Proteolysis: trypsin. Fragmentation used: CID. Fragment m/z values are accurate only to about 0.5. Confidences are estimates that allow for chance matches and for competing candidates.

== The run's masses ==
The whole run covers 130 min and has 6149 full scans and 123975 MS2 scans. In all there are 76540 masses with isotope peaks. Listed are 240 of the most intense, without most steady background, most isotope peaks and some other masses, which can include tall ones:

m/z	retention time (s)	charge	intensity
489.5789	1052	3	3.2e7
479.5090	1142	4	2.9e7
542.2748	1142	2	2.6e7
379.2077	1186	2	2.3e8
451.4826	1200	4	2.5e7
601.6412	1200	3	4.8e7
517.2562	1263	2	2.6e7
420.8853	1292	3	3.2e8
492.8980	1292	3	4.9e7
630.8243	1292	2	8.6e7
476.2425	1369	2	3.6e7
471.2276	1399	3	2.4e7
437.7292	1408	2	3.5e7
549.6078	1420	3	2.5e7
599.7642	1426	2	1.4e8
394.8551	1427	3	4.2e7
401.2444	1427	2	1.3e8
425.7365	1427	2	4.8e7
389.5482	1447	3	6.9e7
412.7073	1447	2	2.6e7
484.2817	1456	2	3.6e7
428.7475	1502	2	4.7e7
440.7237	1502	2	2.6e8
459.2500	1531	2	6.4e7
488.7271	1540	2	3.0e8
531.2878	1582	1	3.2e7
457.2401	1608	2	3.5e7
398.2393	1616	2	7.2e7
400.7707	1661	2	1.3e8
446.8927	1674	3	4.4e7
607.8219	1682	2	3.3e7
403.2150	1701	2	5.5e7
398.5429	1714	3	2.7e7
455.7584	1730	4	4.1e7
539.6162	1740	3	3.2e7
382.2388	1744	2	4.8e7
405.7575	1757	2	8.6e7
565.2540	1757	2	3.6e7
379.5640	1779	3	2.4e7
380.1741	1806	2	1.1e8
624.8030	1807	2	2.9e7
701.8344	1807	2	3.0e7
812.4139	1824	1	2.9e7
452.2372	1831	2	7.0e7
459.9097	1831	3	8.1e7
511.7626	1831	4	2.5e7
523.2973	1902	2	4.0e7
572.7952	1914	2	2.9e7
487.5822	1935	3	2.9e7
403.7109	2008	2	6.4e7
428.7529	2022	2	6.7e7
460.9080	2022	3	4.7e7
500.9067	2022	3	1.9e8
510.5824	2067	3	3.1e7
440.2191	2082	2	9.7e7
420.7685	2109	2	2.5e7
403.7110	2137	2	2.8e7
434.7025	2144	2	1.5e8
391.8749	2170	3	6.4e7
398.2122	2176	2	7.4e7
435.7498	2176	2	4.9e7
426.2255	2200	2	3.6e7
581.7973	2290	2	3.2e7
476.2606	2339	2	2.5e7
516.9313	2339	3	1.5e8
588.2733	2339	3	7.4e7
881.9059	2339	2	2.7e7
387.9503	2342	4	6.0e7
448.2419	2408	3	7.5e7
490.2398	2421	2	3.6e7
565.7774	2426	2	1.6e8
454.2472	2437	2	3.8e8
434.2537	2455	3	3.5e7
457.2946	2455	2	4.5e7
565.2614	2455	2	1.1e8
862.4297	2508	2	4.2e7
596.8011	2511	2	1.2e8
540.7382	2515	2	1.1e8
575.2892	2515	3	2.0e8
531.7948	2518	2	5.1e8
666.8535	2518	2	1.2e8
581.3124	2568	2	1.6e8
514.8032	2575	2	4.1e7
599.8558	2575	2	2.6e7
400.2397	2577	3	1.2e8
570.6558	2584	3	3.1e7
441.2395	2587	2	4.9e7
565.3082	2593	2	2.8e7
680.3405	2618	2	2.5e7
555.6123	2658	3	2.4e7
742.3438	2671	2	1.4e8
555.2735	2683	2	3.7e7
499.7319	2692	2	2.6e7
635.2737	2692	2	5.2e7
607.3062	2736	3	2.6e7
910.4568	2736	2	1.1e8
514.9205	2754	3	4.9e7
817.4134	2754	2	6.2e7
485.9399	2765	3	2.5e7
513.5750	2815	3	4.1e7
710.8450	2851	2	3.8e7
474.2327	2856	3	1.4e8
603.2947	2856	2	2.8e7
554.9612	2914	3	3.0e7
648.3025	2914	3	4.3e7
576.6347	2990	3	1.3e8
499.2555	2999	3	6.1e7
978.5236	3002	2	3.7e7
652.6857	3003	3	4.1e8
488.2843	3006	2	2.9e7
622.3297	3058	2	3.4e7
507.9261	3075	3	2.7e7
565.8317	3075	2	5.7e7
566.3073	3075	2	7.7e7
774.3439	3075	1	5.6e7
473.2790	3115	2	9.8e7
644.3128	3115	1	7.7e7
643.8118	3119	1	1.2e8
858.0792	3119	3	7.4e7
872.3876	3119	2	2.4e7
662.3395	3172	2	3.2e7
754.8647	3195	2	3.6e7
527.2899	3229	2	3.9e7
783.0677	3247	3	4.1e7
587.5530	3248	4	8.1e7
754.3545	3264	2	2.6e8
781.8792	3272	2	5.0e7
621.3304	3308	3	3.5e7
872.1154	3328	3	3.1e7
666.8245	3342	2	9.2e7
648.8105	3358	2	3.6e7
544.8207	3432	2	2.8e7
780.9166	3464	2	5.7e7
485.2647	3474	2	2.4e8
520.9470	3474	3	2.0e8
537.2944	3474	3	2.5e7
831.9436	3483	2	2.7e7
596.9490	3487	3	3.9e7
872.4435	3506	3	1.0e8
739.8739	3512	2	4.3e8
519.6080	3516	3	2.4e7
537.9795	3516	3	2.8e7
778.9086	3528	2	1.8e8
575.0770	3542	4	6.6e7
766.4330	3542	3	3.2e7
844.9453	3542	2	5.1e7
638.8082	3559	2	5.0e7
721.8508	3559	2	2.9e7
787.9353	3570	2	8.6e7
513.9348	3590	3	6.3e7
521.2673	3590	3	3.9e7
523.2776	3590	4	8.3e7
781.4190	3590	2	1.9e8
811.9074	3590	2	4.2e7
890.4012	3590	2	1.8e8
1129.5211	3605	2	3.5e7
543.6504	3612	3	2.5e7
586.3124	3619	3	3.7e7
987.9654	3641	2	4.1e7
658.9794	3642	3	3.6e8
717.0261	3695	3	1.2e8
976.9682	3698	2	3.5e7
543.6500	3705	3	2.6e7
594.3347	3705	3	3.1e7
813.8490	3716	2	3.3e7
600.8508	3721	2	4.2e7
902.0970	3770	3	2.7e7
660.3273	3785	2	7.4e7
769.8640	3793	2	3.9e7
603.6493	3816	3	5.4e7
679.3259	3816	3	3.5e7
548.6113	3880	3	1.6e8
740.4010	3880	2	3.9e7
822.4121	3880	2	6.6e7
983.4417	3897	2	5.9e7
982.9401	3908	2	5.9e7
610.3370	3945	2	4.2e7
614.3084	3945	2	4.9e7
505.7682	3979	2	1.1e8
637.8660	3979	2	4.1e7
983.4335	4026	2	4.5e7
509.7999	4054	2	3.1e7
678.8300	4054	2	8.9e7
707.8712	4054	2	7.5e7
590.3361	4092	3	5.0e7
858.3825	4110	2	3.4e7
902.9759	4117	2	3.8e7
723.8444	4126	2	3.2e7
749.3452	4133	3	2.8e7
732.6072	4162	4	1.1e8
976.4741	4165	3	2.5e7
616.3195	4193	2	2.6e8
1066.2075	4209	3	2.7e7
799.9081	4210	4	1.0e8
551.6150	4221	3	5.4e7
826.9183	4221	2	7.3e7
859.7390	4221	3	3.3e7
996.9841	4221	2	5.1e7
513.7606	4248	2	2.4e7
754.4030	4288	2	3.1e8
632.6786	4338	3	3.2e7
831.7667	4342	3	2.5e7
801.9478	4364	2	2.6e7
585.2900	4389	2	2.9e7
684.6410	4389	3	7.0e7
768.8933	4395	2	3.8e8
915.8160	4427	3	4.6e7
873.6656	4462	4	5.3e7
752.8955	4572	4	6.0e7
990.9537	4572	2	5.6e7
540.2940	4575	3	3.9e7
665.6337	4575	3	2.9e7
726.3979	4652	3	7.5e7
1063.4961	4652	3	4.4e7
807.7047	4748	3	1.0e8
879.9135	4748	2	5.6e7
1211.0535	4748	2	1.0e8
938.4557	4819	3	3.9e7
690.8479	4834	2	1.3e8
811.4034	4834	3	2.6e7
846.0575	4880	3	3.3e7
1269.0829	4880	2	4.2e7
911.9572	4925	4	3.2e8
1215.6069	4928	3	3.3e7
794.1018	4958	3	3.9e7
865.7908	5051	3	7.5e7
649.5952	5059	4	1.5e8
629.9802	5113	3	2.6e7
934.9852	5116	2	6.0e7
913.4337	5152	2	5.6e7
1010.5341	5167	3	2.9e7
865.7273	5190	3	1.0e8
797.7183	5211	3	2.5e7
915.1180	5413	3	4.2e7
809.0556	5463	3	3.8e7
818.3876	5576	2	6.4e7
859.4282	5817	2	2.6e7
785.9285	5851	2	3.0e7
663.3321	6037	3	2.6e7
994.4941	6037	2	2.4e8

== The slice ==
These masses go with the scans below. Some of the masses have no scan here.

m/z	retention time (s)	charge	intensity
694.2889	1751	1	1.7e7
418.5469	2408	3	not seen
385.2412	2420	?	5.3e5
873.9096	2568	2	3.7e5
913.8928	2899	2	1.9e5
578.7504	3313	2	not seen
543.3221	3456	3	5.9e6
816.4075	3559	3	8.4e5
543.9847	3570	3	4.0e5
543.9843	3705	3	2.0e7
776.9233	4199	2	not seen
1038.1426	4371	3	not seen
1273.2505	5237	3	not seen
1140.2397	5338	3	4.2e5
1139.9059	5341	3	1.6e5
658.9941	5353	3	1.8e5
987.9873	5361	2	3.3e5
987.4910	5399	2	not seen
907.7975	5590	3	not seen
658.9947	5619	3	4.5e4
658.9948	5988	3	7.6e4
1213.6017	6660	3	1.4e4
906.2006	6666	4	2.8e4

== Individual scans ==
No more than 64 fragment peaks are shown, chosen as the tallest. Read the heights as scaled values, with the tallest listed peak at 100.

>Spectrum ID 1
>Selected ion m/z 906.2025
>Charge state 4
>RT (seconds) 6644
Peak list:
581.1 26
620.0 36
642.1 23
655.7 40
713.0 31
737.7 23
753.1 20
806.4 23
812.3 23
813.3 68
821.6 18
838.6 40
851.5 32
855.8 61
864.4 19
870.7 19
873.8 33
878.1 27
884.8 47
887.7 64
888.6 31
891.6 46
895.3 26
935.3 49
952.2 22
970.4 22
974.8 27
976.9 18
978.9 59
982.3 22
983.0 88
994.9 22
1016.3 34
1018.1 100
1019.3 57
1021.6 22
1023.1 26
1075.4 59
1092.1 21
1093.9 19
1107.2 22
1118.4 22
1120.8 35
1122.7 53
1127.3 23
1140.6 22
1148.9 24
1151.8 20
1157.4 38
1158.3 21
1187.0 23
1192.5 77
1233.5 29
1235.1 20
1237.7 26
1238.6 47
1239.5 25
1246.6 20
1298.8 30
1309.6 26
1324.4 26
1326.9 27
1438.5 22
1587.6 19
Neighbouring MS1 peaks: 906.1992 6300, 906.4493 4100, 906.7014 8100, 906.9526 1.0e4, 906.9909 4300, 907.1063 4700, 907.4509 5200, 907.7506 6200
Best hit: DLILLVNDTAAVAYDPMENEC[Carbamidomethyl]YLTALAEQIPR (0.60); else none of these (0.40)
Annotation: y17^2+ 1018.1; y20^2+ 1192.5; y18^2+ 1075.4; b12 1238.6; y19^2+ 1157.4; b13 1309.6; b12 iso1 1239.5; y5 642.1

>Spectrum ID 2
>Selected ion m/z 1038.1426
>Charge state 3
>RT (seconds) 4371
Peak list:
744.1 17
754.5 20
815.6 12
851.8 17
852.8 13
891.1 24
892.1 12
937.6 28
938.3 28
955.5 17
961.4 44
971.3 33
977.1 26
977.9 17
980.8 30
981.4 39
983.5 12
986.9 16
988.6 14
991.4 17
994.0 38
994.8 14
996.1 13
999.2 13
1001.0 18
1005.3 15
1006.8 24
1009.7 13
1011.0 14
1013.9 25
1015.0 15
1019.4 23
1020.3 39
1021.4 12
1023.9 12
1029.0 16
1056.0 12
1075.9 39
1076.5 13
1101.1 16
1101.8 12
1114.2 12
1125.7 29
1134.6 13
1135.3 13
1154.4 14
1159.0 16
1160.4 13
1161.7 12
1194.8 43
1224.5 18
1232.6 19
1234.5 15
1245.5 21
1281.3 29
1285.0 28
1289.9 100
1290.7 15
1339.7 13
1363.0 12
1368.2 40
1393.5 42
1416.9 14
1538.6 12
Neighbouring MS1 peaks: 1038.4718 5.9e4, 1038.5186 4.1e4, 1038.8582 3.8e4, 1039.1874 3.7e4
Best hit: no reliable match

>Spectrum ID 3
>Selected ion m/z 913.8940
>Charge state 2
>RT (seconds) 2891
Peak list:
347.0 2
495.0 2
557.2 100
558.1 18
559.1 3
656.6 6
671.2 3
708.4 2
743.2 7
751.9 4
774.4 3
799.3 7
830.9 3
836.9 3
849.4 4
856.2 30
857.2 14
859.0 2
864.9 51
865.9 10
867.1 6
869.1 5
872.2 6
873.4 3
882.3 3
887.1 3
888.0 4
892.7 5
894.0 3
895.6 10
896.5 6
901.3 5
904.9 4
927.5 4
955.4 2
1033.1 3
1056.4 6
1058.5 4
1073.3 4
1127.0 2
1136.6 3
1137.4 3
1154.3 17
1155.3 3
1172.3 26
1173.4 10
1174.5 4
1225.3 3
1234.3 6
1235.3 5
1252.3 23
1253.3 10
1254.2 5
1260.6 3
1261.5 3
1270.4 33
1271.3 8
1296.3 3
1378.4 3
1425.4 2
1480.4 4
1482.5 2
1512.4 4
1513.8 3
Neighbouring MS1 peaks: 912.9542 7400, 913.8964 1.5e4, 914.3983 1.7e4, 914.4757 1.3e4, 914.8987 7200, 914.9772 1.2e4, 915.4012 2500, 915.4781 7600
Best hit: GGSISEAS[Phospho]GEESVPLGDR (0.95)
Annotation: y5 557.2; p-H3PO4^2+ 864.9; b13 1270.4; b13-H3PO4 1172.3; b13-H2O 1252.3; y5 iso1 558.1; b13-H3PO4 iso1 1173.4; b13-H2O iso1 1253.3; b13 iso1 1271.3; y7 743.2; y8 872.2; b15 1480.4; b12-H3PO4 1073.3; p-H2O^2+ 904.9; y10 1058.5; y14 1512.4; b8-H3PO4 671.2; y12 1296.3; y11 1225.3; y3 347.0; y13 1425.4; b10 955.4

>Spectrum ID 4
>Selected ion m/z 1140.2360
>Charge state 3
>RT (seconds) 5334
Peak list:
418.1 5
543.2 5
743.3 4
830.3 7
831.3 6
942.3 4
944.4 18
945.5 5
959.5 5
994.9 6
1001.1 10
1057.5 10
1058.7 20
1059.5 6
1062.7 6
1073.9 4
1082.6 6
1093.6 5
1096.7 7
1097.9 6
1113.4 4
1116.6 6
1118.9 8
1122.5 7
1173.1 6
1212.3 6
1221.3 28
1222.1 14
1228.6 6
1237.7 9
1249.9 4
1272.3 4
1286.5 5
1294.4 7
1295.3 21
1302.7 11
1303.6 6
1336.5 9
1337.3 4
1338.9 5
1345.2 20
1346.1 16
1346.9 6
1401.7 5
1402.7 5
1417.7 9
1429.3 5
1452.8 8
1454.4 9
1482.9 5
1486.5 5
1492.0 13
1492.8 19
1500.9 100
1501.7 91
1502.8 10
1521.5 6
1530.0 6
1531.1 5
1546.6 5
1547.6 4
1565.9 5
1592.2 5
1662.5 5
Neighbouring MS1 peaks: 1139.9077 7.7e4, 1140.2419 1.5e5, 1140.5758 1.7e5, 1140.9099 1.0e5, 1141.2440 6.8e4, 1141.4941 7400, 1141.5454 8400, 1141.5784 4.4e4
Best hit: MTGQPTITFPISHTMLDEDGTSLNSSILAALR isolated at M+1 (0.55); else MTGQPTITFPISHTMLDEDGTSLN[Deamidated]SSILAALR (0.25); else none of these (0.20)
Annotation for the first candidate: y28^2+ 1500.9; y23^2+ 1221.3; b19^2+ 1058.7; y25^2+ 1345.2; y9 or y18-H2O^2+ 944.4; y28-H2O^2+ 1492.0; y13 1302.7; y10 1057.5; b18^2+ or y28^3+ 1001.1; y25-NH3^2+ or y25-H2O^2+ 1336.5; b23^2+ 1237.7; y14 1417.7; y13 iso1 1303.6; b4 418.1; y26^2+ 1401.7; y15 1546.6; b30^2+ 1565.9; b9-H2O 959.5; y5 543.2; y15 iso1 1547.6; y7 743.3

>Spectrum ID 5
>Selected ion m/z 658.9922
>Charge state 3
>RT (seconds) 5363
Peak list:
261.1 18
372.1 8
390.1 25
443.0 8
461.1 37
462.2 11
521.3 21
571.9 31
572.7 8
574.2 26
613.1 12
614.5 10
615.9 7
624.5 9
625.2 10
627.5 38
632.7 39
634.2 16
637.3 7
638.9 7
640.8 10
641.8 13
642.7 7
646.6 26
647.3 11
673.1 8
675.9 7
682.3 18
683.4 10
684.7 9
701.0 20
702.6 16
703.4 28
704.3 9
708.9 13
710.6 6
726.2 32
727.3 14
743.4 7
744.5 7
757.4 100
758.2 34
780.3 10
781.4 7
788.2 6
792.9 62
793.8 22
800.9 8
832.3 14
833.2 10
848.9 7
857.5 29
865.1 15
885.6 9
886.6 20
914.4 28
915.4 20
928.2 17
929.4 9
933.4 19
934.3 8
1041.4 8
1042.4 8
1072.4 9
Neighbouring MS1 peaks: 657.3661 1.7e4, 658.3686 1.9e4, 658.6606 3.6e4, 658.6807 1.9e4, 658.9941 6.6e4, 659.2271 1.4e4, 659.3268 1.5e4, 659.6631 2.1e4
Best hit: NLQQEISDLTEQ[Deamidated]IAEGGK isolated at M+1 (0.90)
Annotation: b13^2+ 757.4; b14^2+ 792.9; b11-H2O^2+ 627.5; y5 461.1; b6 726.2; b10^2+ 571.9; b15^2+ 857.5; b17^2+ 914.4; y7 703.4; y6 574.2; y4 390.1; b9^2+ 521.3; b12^2+ 701.0; y9 933.4; y3 261.1; y8 832.3; b6 iso1 727.3; b5 613.1; y5 iso1 462.2; y12^2+ 625.2; y7 iso1 704.3; b9 1041.4; y4-H2O 372.1; y5-H2O 443.0; y9 iso1 934.3; y12-H2O^2+ 615.9

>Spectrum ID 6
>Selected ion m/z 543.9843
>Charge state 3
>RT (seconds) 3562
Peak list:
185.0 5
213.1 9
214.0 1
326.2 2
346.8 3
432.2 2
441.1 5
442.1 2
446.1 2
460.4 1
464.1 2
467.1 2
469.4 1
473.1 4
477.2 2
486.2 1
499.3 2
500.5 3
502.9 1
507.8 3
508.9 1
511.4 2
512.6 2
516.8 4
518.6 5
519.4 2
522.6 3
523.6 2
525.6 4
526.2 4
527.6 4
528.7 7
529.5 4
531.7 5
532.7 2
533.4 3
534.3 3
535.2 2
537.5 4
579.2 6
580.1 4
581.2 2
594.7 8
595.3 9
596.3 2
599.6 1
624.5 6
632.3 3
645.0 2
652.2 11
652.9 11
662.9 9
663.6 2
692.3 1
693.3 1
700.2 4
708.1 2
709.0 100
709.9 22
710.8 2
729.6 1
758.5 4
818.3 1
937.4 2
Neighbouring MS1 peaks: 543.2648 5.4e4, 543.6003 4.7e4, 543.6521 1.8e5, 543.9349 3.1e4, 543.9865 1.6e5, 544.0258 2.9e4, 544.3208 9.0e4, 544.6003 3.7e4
Best hit: LVIN[Deamidated]GKPITIFQER isolated at M+1 (0.90)
Annotation: y12^2+ 709.0; y11^2+ 652.2; y10^2+ 595.3; b2 213.1; y4 579.2; a2 185.0; b4 441.1; y13^2+ 758.5; b3 326.2; y3 432.2; b4 iso1 442.1

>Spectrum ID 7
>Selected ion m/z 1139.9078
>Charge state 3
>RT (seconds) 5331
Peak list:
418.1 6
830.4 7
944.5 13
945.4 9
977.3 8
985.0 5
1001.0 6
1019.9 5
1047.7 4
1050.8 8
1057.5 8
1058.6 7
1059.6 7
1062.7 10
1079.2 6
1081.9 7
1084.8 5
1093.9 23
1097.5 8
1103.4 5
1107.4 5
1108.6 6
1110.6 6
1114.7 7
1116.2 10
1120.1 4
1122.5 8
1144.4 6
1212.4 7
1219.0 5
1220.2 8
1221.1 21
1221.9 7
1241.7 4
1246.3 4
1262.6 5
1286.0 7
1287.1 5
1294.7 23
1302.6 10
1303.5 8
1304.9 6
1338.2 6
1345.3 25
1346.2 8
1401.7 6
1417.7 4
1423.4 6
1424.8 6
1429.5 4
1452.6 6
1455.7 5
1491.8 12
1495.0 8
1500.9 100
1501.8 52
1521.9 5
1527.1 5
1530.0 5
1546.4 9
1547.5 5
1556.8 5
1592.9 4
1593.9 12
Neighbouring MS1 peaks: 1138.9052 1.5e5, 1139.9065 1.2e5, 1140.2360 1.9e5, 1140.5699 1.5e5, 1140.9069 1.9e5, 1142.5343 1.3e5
Best hit: MTGQPTITFPISHTMLDEDGTSLNSSILAALR (0.99)
Annotation: y28^2+ 1500.9; y25^2+ 1345.3; y24^2+ or b24^2+ 1294.7; y23^2+ 1221.1; y9 944.5; y28-H2O^2+ 1491.8; y13 1302.6; y30^3+ 1062.7; y21^2+ 1116.2; y9 iso1 945.4; b28^2+ 1495.0; b9 977.3; y10 1057.5; y13 iso1 1303.5; b25^2+ 1338.2; y11 1144.4; y26^2+ 1401.7; b4 418.1; y14 1417.7

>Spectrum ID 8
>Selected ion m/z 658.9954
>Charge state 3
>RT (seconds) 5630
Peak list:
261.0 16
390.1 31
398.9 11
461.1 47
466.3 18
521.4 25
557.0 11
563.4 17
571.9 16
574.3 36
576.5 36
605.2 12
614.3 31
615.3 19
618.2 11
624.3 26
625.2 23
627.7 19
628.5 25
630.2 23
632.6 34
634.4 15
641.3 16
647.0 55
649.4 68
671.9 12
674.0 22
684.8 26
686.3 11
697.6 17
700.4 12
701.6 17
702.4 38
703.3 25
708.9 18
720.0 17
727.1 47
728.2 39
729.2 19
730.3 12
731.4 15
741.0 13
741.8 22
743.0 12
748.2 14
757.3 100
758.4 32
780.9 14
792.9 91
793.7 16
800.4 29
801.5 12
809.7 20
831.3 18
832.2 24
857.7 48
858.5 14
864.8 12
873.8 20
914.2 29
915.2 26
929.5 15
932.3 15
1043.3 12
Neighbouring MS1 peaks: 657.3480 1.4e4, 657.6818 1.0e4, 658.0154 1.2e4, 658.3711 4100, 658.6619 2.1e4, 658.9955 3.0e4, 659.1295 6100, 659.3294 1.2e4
Best hit: N[Deamidated]LQQEISDLTEQIAEGGK isolated at M+1 (0.90)
Annotation: b13^2+ 757.3; b14^2+ 792.9; b15^2+ 857.7; y5 461.1; b6 727.1; y7 702.4; y6 574.3; y4 390.1; b5 614.3; y12^2+ 624.3; y16^2+ 873.8; y15^2+ 809.7; y8 831.3; y3 261.0; y9 932.3; b8 929.5

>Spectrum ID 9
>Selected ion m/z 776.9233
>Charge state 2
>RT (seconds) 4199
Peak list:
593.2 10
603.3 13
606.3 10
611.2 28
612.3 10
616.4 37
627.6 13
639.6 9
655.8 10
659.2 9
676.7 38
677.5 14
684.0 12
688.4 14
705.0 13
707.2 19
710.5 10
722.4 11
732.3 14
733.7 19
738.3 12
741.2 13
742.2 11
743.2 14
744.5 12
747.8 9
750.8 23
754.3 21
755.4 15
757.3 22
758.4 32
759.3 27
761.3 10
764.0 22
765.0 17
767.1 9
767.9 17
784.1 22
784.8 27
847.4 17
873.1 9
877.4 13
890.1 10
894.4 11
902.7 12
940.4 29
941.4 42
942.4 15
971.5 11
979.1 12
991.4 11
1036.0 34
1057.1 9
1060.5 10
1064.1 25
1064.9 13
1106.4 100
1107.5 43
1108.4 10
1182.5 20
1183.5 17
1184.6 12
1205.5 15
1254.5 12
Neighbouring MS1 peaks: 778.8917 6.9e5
Best hit: ISFVN[Deamidated]NVATLQFAK (0.70); else ISFVNN[Deamidated]VATLQFAK (0.30)
The site of the modification is ambiguous.
Annotation for the first candidate: y10 1106.4; y10 iso1 1107.5; y12^2+ 676.7; b7-H2O 757.3; y6 707.2; p-H2O^2+ 767.9; y11 1205.5; y8 877.4; y11^2+ 603.3; y9 991.4; b10 1060.5; y5 606.3; b6-NH3 659.2

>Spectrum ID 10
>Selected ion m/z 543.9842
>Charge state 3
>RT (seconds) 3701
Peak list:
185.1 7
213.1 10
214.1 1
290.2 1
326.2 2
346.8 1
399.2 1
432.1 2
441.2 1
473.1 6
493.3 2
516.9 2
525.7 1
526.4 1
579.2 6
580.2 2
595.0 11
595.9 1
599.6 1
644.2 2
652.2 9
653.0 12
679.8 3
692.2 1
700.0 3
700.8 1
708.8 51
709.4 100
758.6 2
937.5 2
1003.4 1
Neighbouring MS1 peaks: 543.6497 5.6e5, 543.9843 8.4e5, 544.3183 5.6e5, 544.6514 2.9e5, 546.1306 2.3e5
Best hit: LVIN[Deamidated]GKPITIFQER isolated at M+1 (0.90)
Annotation: y12^2+ 708.8; y10^2+ 595.0; b2 213.1; y11^2+ 652.2; a2 185.1; y4 579.2; y12^3+ 473.1; y12-H2O^2+ 700.0; y4 iso1 580.2; b10-H2O^2+ 516.9; y13^2+ 758.6; b3 326.2; b9 937.5; b4 441.2

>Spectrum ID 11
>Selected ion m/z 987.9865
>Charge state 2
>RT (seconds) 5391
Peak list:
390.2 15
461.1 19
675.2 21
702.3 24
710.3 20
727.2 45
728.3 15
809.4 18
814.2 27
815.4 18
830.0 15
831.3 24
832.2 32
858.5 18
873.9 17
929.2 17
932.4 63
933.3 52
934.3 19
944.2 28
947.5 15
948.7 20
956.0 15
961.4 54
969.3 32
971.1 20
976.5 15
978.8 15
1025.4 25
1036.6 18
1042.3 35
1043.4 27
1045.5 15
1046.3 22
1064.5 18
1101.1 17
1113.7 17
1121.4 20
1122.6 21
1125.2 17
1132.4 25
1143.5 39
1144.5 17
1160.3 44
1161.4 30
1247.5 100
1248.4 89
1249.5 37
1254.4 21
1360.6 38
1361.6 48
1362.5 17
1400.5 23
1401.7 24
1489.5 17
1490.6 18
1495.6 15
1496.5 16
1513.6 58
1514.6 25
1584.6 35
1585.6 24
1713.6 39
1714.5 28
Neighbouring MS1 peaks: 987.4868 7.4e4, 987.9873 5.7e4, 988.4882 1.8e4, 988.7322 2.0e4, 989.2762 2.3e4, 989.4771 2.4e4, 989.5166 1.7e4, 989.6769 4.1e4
Best hit: NLQ[Deamidated]QEISDLTEQIAEGGK isolated at M+1 (0.90)
Annotation: y12 1247.5; y12 iso1 1248.4; y9 932.4; b13 1513.6; b6 727.2; y11 1160.3; b15 1713.6; b10 1143.5; y13 1360.6; b14 1584.6; b9 1042.3; y11 iso1 1161.4; b15 iso1 1714.5; b9 iso1 1043.4; b7 814.2; b13 iso1 1514.6; y8 831.3; b14 iso1 1585.6; y7 702.3; b12 1400.5; b11-H2O 1254.4; b6-NH3 710.3; y5 461.1; y15^2+ 809.4; y14 iso1 1490.6; b7 iso1 815.4; b10 iso1 1144.5; y14 1489.5; y16^2+ 873.9; b8 929.2; b13-NH3 1496.5; b13-H2O 1495.6; y10 1045.5; b6 iso1 728.3; y4 390.2

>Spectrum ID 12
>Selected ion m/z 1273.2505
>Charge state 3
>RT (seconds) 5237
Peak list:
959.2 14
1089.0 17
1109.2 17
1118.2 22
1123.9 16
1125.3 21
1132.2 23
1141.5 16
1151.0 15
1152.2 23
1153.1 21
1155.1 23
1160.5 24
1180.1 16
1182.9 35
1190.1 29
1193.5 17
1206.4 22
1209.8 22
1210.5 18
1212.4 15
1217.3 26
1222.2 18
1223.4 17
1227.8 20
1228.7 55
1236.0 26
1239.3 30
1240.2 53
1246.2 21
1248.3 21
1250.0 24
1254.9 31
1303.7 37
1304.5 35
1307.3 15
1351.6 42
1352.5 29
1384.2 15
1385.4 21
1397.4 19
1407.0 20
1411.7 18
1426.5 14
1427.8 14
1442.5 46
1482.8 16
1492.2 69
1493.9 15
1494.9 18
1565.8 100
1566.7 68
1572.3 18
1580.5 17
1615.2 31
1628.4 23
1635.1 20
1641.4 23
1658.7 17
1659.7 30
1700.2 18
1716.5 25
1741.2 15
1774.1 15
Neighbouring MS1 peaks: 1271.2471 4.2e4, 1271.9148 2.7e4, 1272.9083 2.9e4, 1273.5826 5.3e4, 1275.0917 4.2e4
Best hit: SGQNNSVFTLYELTSGEDTEDEEFHGLDEATLLR isolated at M+1 (0.75); else SGQNN[Deamidated]SVFTLYELTSGEDTEDEEFHGLDEATLLR (0.05); else none of these (0.20)
Either deamidation, or the instrument picked a heavier isotope.
Annotation for the first candidate: y27^2+ 1565.8; y26^2+ 1492.2; y23^2+ 1303.7; y21^2+ 1182.9; y28^2+ 1615.2; y22^2+ 1239.3; y20^2+ 1132.2; y24^2+ 1385.4; y19^2+ 1089.0; b11-H2O 1193.5

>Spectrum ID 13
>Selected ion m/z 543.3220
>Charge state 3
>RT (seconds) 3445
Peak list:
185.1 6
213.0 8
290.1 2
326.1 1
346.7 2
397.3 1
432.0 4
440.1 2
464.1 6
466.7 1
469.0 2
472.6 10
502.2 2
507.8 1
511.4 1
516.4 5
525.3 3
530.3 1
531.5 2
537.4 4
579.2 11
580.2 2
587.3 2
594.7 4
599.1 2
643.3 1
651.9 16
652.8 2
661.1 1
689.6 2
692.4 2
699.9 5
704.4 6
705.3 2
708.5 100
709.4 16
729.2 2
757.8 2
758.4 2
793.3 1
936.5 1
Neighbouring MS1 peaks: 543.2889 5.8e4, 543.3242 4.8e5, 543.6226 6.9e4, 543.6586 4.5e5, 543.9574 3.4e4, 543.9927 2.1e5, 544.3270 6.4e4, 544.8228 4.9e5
Best hit: LVINGKPITIFQER (0.99)
Annotation: y12^2+ 708.5; y11^2+ 651.9; y4 579.2; y12^3+ 472.6; b2 213.0; b7-H2O 704.4; a2 185.1; b10-H2O^2+ 516.4; y10^2+ 594.7; p-H2O^3+ 537.4; y3 432.0; b10^2+ 525.3; y4 iso1 580.2; y13^2+ 758.4

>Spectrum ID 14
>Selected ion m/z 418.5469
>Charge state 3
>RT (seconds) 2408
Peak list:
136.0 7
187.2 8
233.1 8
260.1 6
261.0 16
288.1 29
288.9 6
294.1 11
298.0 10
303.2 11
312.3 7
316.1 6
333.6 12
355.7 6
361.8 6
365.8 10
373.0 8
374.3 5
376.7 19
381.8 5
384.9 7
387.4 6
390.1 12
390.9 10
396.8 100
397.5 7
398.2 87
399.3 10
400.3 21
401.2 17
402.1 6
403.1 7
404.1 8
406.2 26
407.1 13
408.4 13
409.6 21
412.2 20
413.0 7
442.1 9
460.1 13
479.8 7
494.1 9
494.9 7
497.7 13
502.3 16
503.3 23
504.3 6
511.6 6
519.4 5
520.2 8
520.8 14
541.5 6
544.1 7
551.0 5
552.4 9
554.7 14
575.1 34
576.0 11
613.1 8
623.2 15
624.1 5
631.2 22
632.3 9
Best hit: KDESYEELLK (0.99)
Annotation: y6^2+ 398.2; y5 631.2; b6^2+ 376.7; y4 502.3; b5 623.2; b8^2+ 497.7; b4 460.1; b4-H2O 442.1; y5 iso1 632.3; b3 373.0; b5^2+ 312.3; immonium Y 136.0; y5^2+ 316.1; y2 260.1; b5 iso1 624.1

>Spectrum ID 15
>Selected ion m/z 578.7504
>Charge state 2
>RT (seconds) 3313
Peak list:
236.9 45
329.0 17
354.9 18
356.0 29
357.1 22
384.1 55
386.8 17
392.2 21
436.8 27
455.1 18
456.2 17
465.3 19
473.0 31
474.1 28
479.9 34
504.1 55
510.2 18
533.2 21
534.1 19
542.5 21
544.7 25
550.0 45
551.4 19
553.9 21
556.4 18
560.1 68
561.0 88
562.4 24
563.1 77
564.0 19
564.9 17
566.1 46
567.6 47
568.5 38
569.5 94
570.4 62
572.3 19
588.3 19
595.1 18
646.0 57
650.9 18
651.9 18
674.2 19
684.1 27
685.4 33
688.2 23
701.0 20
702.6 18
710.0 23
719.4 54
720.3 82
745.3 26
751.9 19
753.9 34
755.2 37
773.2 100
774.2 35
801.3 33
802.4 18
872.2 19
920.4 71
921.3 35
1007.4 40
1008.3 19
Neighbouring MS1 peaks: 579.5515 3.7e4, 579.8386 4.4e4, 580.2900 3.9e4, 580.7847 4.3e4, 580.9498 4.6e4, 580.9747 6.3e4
Best hit: AGAEGSSNVFSM (0.99)
Annotation: b9 773.2; p-H2O^2+ 569.5; b10 920.4; b7 560.1; y3 384.1; y2 236.9; b11 1007.4; b9 iso1 774.2; b10 iso1 921.3; b6 473.0; y6 684.1; b11 iso1 1008.3; b8 674.2; b6-H2O 455.1; b4 329.0

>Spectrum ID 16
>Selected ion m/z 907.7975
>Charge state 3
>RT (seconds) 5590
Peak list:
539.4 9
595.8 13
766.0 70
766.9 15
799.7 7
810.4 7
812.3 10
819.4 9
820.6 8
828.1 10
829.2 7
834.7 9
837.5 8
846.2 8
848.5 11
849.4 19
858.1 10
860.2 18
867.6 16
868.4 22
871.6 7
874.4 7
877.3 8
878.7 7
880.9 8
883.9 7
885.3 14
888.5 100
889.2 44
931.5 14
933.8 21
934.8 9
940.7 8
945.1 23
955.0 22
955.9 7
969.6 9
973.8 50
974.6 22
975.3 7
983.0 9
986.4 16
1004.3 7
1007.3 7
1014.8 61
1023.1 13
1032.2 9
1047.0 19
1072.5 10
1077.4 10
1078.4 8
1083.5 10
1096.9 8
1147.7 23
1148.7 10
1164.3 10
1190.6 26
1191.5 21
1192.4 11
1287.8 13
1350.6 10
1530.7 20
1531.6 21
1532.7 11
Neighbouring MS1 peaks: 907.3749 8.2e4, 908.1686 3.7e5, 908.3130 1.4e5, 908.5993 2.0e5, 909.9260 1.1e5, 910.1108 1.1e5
Best hit: HEPVGVC[Carbamidomethyl]GQIIPWNFPLLMQAWK isolated at M+1 (0.15); else HEPVGVC[Carbamidomethyl]GQIIPWN[Deamidated]FPLLMQAWK (0.10); else none of these (0.75)
Either deamidation, or the instrument picked a heavier isotope.
Annotation for the first candidate: y12^2+ 766.0; y7 889.2; b11 1190.6; b15^2+ 868.4; b11 iso1 1191.5; y12 iso1 1531.6; y12 1530.7; y8 986.4; b11^2+ 595.8; b22^2+ 1287.8; b10 1077.4; b10^2+ 539.4; b10 iso1 1078.4

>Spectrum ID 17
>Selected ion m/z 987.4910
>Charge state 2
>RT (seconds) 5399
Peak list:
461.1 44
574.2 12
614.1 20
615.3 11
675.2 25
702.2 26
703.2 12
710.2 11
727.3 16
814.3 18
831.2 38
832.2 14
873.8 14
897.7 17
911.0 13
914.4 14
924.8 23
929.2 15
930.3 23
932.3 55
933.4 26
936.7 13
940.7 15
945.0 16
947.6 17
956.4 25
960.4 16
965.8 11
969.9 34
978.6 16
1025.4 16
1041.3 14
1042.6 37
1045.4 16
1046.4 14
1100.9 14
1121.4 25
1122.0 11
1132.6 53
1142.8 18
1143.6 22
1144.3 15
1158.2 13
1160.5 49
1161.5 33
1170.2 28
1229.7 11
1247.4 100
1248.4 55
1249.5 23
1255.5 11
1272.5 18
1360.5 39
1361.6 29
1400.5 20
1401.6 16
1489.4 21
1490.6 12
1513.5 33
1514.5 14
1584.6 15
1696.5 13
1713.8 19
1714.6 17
Best hit: NLQ[Deamidated]QEISDLTEQIAEGGK (0.45); else NLQQ[Deamidated]EISDLTEQIAEGGK (0.35); else N[Deamidated]LQQEISDLTEQIAEGGK (0.15)
The site of the modification is ambiguous.
Annotation for the first candidate: y12 1247.4; y9 932.3; y12 iso1 1248.4; y11 1160.5; y5 461.1; y13 1360.5; y8 831.2; b13 1513.5; y11 iso1 1161.5; y13 iso1 1361.6; y9 iso1 933.4; y7 702.2; y17^2+ 930.3; y14 1489.4; b5 614.1; b12 1400.5; b15 1713.8; b7 814.3; b11 1272.5; b15 iso1 1714.6; b6 727.3; b9-NH3 1025.4; p-H2O^2+ 978.6; b12 iso1 1401.6; y10 1045.4; b14 1584.6; b8 929.2; y16^2+ 873.8; y8 iso1 832.2; b13 iso1 1514.5; y14 iso1 1490.6; y7 iso1 703.2; y6 574.2; b11-NH3 1255.5; b6-NH3 710.2

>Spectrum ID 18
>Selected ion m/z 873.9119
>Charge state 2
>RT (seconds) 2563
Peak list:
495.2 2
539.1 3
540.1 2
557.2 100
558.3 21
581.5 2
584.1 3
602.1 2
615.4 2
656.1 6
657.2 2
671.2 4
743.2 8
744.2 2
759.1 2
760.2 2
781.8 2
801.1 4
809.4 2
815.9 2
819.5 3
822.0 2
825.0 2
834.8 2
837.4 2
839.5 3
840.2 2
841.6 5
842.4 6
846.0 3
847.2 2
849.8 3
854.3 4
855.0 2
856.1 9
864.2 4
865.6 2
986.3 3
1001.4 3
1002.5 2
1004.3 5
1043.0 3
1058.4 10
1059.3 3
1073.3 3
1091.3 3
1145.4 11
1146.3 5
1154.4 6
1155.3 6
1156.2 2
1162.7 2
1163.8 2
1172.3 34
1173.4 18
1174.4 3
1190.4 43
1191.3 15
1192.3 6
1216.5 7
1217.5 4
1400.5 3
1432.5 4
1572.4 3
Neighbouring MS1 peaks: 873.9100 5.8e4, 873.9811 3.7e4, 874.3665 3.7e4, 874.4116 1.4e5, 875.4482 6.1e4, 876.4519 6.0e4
Compared with scan 3, the neutral mass is about 79.96 Da lighter. The peaks in common include that scan's y5, y7 and y10. Shifted by that mass: scan 3's b13 to 1190.4, b15 to 1400.5, y11 to 1145.4, y12 to 1216.5, y14 to 1432.5.
Best hit: GGSISEASGEESVPLGDR (0.99)
Annotation: y5 557.2; b13 1190.4; b13-H2O 1172.3; y5 iso1 558.3; b13-H2O iso1 1173.4; b13 iso1 1191.3; y11 1145.4; y10 1058.4; y7 743.2; y12 1216.5; y6 656.1; y11 iso1 1146.3; b11 1004.3; b8-H2O 671.2; y14 1432.5; y12 iso1 1217.5; y8-H2O 854.3; b17 1572.4; b12-H2O 1073.3; b11-H2O 986.3; y5-H2O 539.1; y9 1001.4; b15 1400.5; b12 1091.3; b7-H2O 584.1; y10 iso1 1059.3; y6 iso1 657.2; y7 iso1 744.2; y9 iso1 1002.5; b7 602.1

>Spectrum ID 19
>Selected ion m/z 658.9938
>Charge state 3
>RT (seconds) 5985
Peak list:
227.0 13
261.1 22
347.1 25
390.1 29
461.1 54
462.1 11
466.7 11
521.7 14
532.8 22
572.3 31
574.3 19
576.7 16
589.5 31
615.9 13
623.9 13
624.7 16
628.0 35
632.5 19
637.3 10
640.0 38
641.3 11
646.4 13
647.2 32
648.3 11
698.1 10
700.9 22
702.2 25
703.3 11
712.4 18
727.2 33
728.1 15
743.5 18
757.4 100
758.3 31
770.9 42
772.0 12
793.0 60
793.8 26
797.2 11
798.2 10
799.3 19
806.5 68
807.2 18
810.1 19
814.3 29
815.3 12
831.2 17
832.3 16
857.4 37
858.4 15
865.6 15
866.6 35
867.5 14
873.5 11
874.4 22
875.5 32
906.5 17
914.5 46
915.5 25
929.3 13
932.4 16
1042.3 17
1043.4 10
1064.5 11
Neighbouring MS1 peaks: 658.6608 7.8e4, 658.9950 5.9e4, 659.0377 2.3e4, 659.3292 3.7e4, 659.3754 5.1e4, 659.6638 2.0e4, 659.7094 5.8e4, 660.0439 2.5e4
Best hit: NLQ[Deamidated]QEISDLTEQIAEGGK isolated at M+1 (0.90)
Annotation: b13^2+ 757.4; b14^2+ 793.0; y5 461.1; b17^2+ 914.5; b15^2+ 857.4; b11-H2O^2+ 628.0; b6 727.2; b10^2+ 572.3; y4 390.1; b7 814.3; y7 702.2; b12^2+ 700.9; y3 261.1; y6 574.3; y8 831.2; y9 932.4; b6 iso1 728.1; b9^2+ 521.7; b8 929.3; b7 iso1 815.3; y7 iso1 703.3; y9^2+ 466.7; y5 iso1 462.1

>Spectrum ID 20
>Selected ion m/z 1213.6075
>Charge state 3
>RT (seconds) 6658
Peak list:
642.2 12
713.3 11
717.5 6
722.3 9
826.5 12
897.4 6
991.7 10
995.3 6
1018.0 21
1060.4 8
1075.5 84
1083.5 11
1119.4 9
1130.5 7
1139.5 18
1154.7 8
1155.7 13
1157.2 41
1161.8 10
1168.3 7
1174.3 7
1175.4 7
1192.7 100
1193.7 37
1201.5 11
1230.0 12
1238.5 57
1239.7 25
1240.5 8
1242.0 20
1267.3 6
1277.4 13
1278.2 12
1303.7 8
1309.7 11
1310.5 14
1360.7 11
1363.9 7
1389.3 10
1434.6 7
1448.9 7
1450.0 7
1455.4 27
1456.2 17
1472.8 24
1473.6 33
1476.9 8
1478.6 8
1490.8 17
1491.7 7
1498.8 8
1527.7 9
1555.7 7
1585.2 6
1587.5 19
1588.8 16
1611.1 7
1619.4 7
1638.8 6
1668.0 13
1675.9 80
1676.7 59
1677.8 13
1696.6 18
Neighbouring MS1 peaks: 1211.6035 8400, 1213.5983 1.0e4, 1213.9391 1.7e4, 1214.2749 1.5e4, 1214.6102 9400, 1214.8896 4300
Best hit: DLILLVNDTAAVAYDPM[Oxidation]ENEC[Carbamidomethyl]YLTALAEQIPR isolated at M+1 (0.65); else DLILLVNDTAAVAYDP[Oxidation]MENEC[Carbamidomethyl]YLTALAEQIPR isolated at M+1 (0.10); else none of these (0.25)
The site of the modification is ambiguous.
Annotation for the first candidate: b12 1238.5; b12 iso1 1239.7; b14 1472.8; b15 1587.5; b11 1139.5; y7 826.5; y5 642.2; b13 1309.7; y18^2+ 1083.5; y6 713.3; b27^2+ 1498.8; y12 1434.6; y8 897.4

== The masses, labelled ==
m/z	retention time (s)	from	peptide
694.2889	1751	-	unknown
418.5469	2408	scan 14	KDESYEELLK
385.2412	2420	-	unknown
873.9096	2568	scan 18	GGSISEASGEESVPLGDR
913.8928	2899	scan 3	GGSISEAS[Phospho]GEESVPLGDR
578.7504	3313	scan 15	AGAEGSSNVFSM
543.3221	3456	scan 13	LVINGKPITIFQER
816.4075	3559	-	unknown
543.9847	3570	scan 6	LVIN[Deamidated]GKPITIFQER isolated at M+1
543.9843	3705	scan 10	LVIN[Deamidated]GKPITIFQER isolated at M+1
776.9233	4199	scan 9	ISFVN[Deamidated]NVATLQFAK (site uncertain)
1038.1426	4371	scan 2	unknown
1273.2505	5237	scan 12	SGQNNSVFTLYELTSGEDTEDEEFHGLDEATLLR isolated at M+1 (uncertain)
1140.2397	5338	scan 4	MTGQPTITFPISHTMLDEDGTSLNSSILAALR isolated at M+1 (uncertain)
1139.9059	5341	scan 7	MTGQPTITFPISHTMLDEDGTSLNSSILAALR
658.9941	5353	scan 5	NLQQEISDLTEQ[Deamidated]IAEGGK isolated at M+1
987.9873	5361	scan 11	NLQ[Deamidated]QEISDLTEQIAEGGK isolated at M+1
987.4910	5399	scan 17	NLQ[Deamidated]QEISDLTEQIAEGGK (site uncertain)
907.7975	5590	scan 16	HEPVGVC[Carbamidomethyl]GQIIPWNFPLLMQAWK isolated at M+1 (only a guess)
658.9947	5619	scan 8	N[Deamidated]LQQEISDLTEQIAEGGK isolated at M+1
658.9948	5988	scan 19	NLQ[Deamidated]QEISDLTEQIAEGGK isolated at M+1
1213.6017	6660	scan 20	DLILLVNDTAAVAYDPM[Oxidation]ENEC[Carbamidomethyl]YLTALAEQIPR isolated at M+1 (uncertain)
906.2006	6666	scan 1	DLILLVNDTAAVAYDPMENEC[Carbamidomethyl]YLTALAEQIPR (uncertain)